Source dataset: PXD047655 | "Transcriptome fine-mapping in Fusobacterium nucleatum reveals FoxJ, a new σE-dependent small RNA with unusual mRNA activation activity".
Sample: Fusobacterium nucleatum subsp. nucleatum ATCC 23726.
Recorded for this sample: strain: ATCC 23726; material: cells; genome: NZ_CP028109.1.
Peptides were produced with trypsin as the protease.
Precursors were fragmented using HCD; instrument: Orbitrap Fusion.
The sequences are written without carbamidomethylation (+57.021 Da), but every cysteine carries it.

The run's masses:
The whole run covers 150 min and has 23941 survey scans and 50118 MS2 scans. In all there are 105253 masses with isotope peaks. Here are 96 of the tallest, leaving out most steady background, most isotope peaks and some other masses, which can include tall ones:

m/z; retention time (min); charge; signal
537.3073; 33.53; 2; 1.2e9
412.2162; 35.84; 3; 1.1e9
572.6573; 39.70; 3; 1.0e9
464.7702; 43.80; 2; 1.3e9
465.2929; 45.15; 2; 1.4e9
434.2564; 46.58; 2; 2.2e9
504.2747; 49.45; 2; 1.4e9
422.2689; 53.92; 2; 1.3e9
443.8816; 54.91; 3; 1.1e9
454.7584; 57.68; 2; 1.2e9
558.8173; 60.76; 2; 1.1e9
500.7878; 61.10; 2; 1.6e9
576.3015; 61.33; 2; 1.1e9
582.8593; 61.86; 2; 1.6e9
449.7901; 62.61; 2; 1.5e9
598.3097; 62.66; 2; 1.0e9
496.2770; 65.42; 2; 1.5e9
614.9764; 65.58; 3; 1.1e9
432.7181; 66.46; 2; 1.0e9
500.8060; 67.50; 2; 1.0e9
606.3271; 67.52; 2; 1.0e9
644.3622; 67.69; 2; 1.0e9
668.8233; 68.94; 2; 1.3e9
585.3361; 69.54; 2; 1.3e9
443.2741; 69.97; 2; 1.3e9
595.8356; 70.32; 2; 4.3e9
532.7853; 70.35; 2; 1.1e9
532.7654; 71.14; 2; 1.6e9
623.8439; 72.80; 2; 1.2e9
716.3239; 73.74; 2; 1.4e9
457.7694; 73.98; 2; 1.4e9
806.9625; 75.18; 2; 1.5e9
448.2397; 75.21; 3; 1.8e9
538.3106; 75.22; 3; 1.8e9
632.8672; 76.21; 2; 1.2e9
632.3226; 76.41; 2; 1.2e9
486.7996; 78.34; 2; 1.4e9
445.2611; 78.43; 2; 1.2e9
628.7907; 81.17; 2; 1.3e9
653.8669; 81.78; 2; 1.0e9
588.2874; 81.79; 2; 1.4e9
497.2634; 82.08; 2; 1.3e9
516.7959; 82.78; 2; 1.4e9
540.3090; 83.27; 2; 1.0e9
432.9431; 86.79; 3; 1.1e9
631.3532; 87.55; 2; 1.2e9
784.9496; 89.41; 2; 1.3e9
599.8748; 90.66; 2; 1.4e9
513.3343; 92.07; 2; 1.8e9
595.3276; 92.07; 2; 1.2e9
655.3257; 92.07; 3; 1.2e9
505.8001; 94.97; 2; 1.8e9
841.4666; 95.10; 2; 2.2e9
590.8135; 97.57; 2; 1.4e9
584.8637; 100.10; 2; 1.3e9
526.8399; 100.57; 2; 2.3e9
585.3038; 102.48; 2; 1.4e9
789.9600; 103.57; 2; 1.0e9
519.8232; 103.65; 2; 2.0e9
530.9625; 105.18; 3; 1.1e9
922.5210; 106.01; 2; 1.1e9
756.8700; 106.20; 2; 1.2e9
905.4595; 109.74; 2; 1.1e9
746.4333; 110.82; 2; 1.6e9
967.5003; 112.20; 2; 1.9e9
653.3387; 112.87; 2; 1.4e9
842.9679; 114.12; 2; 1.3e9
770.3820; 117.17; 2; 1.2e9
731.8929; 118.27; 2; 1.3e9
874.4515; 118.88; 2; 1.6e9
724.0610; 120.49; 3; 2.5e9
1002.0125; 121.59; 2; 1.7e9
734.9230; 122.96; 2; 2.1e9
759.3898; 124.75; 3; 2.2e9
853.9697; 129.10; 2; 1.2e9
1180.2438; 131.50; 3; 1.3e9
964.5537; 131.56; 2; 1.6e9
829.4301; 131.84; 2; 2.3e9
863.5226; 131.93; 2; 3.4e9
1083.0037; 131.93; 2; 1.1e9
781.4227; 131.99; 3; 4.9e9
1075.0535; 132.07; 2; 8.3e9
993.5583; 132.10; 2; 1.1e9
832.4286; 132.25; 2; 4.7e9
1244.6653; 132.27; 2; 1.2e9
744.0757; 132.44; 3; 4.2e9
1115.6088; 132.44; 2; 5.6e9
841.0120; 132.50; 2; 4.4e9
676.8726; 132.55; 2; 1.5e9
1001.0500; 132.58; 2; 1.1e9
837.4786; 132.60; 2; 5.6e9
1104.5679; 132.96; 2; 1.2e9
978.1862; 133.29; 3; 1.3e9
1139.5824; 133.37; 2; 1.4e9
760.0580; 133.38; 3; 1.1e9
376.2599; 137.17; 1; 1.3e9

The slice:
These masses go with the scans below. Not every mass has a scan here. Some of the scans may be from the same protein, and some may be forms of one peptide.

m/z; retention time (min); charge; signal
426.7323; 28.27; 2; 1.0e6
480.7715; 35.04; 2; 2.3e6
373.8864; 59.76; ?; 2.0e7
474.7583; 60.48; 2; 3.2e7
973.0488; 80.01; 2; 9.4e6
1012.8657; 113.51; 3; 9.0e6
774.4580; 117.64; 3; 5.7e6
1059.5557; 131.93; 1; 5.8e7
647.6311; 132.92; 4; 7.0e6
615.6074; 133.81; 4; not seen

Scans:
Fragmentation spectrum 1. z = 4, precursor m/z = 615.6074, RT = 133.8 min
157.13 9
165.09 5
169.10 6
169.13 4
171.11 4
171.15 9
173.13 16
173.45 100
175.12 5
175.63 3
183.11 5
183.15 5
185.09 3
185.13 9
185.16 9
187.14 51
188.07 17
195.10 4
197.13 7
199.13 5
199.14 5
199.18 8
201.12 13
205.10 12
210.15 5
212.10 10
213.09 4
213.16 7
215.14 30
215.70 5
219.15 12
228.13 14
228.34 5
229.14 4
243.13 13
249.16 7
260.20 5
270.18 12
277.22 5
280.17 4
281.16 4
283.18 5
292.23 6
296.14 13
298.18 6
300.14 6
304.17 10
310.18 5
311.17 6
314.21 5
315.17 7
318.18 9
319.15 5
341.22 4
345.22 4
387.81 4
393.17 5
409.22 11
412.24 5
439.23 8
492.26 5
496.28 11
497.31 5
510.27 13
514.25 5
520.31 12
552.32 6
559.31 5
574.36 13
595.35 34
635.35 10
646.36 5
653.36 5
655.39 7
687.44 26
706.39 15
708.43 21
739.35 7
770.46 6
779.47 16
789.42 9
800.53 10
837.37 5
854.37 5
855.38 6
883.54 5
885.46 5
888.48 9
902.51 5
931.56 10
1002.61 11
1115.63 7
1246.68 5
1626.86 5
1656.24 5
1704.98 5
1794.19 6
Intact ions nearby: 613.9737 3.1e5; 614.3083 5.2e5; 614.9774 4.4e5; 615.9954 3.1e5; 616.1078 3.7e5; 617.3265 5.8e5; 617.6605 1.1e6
Best hit: ASHITPVPGGVGALTVAMLLSNILK
Posterior probability: 99%
Not ruled out: none
Protein: Bifunctional protein FolD (folD, Q8RDM4)
Labelled peaks:
187.14  y(3)++
687.44  y(6)
706.39  b(7)
228.13  int. VGA
296.14  b(3)
574.36  y(5)
510.27  b(5)
409.22  b(4)
1002.61  y(9)
212.10  int. PGG
931.56  y(8)
800.53  y(7)
304.17  b(6)++
439.23  int. SHIT
315.17  int. LSN
298.18  int. TPV
311.17  int. VPGG
492.26  b(5)-H2O
314.21  int. LTV
260.20  y(2)
341.22  int. NIL
280.17  int. TPV-H2O

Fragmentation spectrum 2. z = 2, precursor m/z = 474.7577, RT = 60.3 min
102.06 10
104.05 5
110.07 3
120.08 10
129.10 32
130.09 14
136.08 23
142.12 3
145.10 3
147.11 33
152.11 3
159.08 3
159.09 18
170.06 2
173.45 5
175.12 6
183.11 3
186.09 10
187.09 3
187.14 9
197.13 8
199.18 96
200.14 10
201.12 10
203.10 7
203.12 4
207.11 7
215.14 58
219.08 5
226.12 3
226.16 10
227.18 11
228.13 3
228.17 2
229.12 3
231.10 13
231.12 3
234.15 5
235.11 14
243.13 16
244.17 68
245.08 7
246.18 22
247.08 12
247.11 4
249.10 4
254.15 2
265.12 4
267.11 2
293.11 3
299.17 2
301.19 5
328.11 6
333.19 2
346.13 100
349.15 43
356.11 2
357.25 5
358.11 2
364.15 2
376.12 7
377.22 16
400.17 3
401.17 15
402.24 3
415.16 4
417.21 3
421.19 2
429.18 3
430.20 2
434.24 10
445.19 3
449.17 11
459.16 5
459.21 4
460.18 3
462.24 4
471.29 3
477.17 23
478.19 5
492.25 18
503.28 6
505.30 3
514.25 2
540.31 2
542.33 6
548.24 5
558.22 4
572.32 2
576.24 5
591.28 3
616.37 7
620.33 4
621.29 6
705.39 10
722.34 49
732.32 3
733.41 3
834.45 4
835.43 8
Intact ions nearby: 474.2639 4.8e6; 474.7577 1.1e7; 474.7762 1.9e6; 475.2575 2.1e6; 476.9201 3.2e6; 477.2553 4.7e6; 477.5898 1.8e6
Best hit: LITEDMVK
Posterior probability: 99%
Not ruled out: none
Protein: Bifunctional protein FolD (folD, Q8RDM4)
Labelled peaks:
346.13  int. TED
199.18  a(2)
722.34  y(6)
147.11  y(1)
129.10  y(1)-H2O
477.17  int. TEDM
246.18  y(2)
492.25  y(4)
377.22  y(3)
130.09  y(1)-NH3
227.18  b(2)
102.06  immonium E
835.43  y(7)
376.12  int. EDM
328.11  int. TED-H2O
621.29  y(5)
104.05  immonium M
459.21  int. ITED
228.17  y(2)-H2O
358.11  int. EDM-H2O
Further peaks fit a co-eluting peptide: LEYANIPK, 2+, precursor 474.26. Ions: b(2) 243.13, y(2) 244.17, y(3) 357.25, y(4) 471.29, y(5) 542.33, b(5) 591.28, y(6) 705.39

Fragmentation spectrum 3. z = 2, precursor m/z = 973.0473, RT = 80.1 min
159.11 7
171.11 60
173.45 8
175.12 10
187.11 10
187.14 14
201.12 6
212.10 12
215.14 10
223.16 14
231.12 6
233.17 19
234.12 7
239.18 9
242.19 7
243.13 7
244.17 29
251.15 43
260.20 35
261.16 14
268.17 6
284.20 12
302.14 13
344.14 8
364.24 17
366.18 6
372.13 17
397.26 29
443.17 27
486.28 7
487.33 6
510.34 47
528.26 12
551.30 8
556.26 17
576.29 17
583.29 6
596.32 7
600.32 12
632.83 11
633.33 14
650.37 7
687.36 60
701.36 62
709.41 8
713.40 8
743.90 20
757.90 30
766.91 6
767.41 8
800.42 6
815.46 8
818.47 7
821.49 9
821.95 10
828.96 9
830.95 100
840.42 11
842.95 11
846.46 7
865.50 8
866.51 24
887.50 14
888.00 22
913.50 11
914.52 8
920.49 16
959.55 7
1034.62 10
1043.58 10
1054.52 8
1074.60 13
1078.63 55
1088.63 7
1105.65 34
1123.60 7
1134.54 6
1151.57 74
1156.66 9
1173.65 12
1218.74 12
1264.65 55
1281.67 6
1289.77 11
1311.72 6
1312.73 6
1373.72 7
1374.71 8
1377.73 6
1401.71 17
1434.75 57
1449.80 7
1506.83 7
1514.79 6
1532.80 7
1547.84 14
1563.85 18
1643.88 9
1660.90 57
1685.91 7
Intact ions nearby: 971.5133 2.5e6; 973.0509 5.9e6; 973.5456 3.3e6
Best hit: not identified
Part of the spectrum fits: VALPGGCAIGARPVDLHLK, 2+, precursor 972.55. Ions: b(2) 171.11, y(2) 260.20, b(3) 284.20, y(3) 397.26, y(4) 510.34, y(7) 821.49, y(10) 1105.65, b(12) 1123.60, y(11) 1218.74, y(12) 1289.77, b(15) 1434.75, y(13) 1449.80, y(14) 1506.83, b(16) 1547.84, y(15) 1563.85, y(16) 1660.90

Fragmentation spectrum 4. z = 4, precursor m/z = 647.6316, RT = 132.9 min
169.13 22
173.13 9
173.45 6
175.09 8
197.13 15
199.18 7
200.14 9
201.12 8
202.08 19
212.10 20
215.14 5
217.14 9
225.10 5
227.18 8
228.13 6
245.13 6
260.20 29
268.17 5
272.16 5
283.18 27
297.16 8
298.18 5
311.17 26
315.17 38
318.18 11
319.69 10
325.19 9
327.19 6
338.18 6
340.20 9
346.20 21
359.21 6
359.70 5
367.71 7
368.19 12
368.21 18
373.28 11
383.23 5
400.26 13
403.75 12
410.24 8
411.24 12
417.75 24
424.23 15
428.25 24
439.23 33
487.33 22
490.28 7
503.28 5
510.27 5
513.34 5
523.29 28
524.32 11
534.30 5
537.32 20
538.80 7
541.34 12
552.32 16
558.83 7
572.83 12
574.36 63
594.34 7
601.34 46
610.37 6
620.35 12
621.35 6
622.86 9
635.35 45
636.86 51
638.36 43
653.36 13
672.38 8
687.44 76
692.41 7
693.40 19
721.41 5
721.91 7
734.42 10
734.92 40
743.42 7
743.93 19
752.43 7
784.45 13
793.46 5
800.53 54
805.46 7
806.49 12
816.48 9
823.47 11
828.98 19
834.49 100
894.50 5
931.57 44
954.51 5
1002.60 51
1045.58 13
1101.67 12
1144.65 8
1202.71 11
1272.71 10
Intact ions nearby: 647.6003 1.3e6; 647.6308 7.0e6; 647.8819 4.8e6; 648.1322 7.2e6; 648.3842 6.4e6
Relative to scan 1, the neutral mass is about 128.10 Da heavier. Recurring here: that scan's y(2), y(5), y(6), y(7), y(8) and y(9). Shifted by that mass, divided by the ion's charge: that scan's b(3) to 424.23 (b(4) here), b(4) to 537.32 (b(5) here), b(5) to 638.36 (b(6) here), b(6)++ to 368.21 (b(7)++ here), b(7) to 834.49 (b(8) here).
Best hit: KASHITPVPGGVGALTVAMLLSNILK
Posterior probability: 99%
Not ruled out: none
Protein: Bifunctional protein FolD (folD, Q8RDM4)
Labelled peaks:
834.49  b(8)
687.44  y(6)
574.36  y(5)
800.53  y(7)
1002.60  y(9)
636.86  b(14)++
601.34  b(13)++
931.57  y(8)
638.36  b(6)
734.92  b(16)-H2O++
315.17  int. LSN
439.23  int. SHIT
260.20  y(2)
523.29  b(11)++
311.17  b(6)-NH3++
417.75  b(8)++
428.25  int. LLSN
487.33  y(4)
169.13  int. PV-CO
537.32  b(5)
212.10  int. PGG
828.98  b(18)++
743.93  b(16)++
693.40  b(15)++
202.08  int. SN
368.21  b(7)++
197.13  int. PV
424.23  b(4)
1045.58  b(11)
784.45  b(17)-H2O++
368.19  int. PGGVG
620.35  b(6)-H2O
1101.67  y(10)
572.83  b(12)++
806.49  a(8)
1202.71  y(11)
373.28  y(3)
319.69  b(6)++
1272.71  b(14)
217.14  int. ML-CO
173.13  int. TV-CO
200.14  b(2)
816.48  b(8)-H2O
1144.65  b(12)
201.12  int. TV
297.16  int. LSN-H2O
227.18  int. LL
199.18  int. LL-CO
228.13  int. NI
610.37  a(6)
245.13  int. ML
359.21  b(7)-H2O++
338.18  int. SHI
298.18  int. TPV
272.16  int. TVA
793.46  b(17)++
225.10  int. SH
359.70  b(7)-NH3++
894.50  b(19)++
215.14  int. IT

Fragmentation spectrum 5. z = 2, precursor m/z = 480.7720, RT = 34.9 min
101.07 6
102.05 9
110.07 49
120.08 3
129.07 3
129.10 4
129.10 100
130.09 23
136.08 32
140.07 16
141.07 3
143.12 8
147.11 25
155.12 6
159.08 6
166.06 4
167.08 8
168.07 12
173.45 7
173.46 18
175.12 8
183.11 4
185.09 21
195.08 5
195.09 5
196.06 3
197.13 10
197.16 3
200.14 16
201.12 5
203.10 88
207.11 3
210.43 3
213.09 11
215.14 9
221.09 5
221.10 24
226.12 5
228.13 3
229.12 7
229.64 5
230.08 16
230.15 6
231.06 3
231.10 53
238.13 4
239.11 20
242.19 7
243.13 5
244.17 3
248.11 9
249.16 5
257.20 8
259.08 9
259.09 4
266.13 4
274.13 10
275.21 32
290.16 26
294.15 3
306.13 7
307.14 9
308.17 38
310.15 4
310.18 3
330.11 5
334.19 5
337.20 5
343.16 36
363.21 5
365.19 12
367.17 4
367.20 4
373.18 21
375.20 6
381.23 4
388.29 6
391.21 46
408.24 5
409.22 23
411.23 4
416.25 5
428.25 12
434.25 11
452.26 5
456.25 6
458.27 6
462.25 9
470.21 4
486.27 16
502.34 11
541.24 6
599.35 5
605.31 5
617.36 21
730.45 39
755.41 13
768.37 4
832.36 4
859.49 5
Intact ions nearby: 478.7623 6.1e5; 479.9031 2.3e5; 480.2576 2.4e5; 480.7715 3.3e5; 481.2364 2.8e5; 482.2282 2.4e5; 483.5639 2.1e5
Best hit: TEIDNIKK
Posterior probability: 99%
Not ruled out: none
Protein: a variant or close relative of Bifunctional protein FolD (folD, Q8RDM4)
Labelled peaks:
129.10  y(1)-H2O
203.10  a(2)
231.10  b(2)
730.45  y(6)
343.16  int. IDN
275.21  y(2)
147.11  y(1)
130.09  y(1)-NH3
617.36  y(5)
213.09  b(2)-H2O
502.34  y(4)
102.05  immonium E
257.20  y(2)-H2O
456.25  int. IDNI
388.29  y(3)
599.35  y(5)-H2O
859.49  y(7)

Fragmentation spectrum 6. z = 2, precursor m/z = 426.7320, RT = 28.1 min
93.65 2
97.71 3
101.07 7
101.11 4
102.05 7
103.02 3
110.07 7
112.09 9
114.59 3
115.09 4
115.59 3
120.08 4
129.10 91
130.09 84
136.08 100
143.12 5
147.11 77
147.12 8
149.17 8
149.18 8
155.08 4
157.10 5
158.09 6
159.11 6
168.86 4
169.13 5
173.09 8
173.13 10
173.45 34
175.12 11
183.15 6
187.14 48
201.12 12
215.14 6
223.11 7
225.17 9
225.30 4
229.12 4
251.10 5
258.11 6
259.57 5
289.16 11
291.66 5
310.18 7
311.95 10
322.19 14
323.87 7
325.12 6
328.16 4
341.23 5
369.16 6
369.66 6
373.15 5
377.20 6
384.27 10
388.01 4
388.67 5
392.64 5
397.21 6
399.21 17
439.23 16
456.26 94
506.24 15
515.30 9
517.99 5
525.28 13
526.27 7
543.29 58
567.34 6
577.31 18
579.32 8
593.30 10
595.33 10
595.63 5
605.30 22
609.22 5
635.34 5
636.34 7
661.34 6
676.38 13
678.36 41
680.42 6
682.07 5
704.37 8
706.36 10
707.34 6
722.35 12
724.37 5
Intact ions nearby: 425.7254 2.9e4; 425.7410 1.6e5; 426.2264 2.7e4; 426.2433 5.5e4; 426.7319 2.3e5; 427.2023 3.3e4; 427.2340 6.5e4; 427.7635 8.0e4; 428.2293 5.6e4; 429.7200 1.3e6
Best hit: RIADSYK
Posterior probability: 45%
Not ruled out: none of these - 55%
Labelled peaks:
136.08  immonium Y
456.26  b(4)
129.10  y(1)-H2O
130.09  y(1)-NH3
147.11  y(1)
543.29  b(5)
678.36  a(6)
439.23  b(4)-NH3
525.28  b(5)-H2O
706.36  b(6)
515.30  a(5)
112.09  immonium R-NH3
526.27  b(5)-NH3
310.18  y(2)
223.11  int. SY-CO
397.21  y(3)
341.23  b(3)
251.10  int. SY
101.11  immonium K

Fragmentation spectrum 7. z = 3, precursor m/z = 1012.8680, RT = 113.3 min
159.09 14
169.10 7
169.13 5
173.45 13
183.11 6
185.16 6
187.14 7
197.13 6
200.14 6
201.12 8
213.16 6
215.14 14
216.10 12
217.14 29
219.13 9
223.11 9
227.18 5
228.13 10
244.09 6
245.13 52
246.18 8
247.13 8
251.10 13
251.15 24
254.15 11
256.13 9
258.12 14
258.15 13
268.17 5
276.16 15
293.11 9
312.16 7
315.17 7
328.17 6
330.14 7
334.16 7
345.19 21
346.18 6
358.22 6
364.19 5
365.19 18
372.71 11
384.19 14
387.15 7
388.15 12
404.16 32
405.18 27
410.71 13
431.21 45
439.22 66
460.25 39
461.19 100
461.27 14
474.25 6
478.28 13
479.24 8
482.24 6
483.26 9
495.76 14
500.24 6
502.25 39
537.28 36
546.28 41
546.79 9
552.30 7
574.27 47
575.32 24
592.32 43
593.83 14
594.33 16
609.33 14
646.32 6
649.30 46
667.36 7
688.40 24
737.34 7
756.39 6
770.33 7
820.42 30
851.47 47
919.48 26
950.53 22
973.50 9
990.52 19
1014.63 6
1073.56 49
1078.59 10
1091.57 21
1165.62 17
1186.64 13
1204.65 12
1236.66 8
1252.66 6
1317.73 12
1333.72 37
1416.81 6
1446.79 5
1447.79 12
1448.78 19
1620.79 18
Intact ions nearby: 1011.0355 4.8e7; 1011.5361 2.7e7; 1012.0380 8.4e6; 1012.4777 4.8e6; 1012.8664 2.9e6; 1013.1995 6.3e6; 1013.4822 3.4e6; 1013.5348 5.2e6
Best hit: IHNINPMVATILVGDDPASQVYLNSQVK
Posterior probability: 99%
Not ruled out: none
Protein: Bifunctional protein FolD (folD, Q8RDM4)
Labelled peaks:
1073.56  b(10)-H2O
851.47  y(7)
592.32  b(5)
460.25  b(8)++
1333.72  y(12)
537.28  b(10)-H2O++
820.42  b(7)
919.48  b(8)
575.32  y(5)
688.40  y(6)
251.15  b(2)
950.53  y(8)
1091.57  b(10)
345.19  b(6)++
990.52  b(9)
365.19  b(3)
1620.79  y(15)
1165.62  y(10)
594.33  b(11)-H2O++ isotope
495.76  b(9)++
461.27  y(4)
215.14  int. TI
593.83  b(11)-H2O++
384.19  int. PASQ
1186.64  b(11)-H2O
478.28  b(4)
410.71  b(7)++
1317.73  b(12)
216.10  int. SQ
1204.65  b(11)
228.13  int. NI
1078.59  y(9)
483.26  int. PASQV
256.13  int. PAS
246.18  y(2)
1236.66  y(11)
479.24  int. HNIN
187.14  int. TI-CO
315.17  int. SQV
169.10  int. PA
330.14  int. NSQ
667.36  y(12)++
387.15  int. VGDD
185.16  int. LV-CO
646.32  int. PASQVY
328.17  int. PMV
1416.81  b(13)
197.13  int. TI-H2O
200.14  int. NI-CO
213.16  int. LV
227.18  int. IL

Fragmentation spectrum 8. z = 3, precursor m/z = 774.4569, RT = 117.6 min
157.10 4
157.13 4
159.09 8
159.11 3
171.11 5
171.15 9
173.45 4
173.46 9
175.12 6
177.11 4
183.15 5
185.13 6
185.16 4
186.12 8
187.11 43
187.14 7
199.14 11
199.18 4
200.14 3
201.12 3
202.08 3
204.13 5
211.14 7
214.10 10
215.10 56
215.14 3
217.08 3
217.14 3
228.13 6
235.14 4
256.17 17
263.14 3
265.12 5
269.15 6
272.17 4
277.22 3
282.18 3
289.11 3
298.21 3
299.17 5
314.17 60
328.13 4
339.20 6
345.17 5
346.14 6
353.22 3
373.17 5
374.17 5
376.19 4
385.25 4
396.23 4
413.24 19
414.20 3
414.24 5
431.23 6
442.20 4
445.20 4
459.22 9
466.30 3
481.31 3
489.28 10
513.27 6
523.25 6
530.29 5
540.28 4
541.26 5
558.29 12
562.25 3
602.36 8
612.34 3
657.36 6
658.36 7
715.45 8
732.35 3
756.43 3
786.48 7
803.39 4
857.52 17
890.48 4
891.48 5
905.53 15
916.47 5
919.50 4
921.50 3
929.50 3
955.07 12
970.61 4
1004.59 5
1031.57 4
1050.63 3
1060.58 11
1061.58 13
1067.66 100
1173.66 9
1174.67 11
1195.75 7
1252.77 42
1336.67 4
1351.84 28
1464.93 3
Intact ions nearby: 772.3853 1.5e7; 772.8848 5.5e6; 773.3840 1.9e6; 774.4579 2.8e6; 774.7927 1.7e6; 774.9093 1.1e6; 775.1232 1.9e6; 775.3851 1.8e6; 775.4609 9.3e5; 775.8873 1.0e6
Best hit: DVVVVGSSNIVGKPIAALILNSR
Posterior probability: 99%
Not ruled out: none
Protein: Bifunctional protein FolD (folD, Q8RDM4)
Labelled peaks:
1067.66  y(10)
314.17  b(3)
215.10  b(2)
187.11  a(2)
1252.77  y(12)
1351.84  y(13)
413.24  b(4)
256.17  int. VVG
857.52  y(8)
905.53  y(18)++
955.07  y(19)++
199.14  int. VV
489.28  y(4)
171.15  int. VV-CO
715.45  y(6)
602.36  y(5)
186.12  int. GK
1195.75  y(11)
211.14  int. PI
786.48  y(7)
185.13  int. IA
228.13  int. NI
346.14  int. GSSN
175.12  y(1)
1004.59  y(20)++
183.15  int. PI-CO
414.24  int. SNIV
376.19  y(3)
970.61  y(9)
157.13  int. IA-CO
385.25  a(4)
157.10  int. VG
1464.93  y(14)
200.14  int. NI-CO
466.30  int. PIAAL
282.18  int. PIA
353.22  int. PIAA
202.08  int. SN
289.11  int. SSN
298.21  int. VVV
1050.63  y(10)-NH3

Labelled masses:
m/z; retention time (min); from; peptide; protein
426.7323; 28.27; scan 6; RIADSYK (only a guess); -
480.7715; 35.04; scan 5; TEIDNIKK; a variant or close relative of folD
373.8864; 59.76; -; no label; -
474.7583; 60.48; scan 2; LITEDMVK; folD
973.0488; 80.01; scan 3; no label; -
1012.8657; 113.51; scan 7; IHNINPMVATILVGDDPASQVYLNSQVK; folD
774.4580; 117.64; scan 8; DVVVVGSSNIVGKPIAALILNSR; folD
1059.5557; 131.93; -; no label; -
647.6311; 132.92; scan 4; KASHITPVPGGVGALTVAMLLSNILK; folD
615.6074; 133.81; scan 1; ASHITPVPGGVGALTVAMLLSNILK; folD

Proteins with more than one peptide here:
- Scans 1, 2, 4, 5, 7 and 8: 6 peptides of Bifunctional protein FolD (folD, Q8RDM4) or of its close relatives.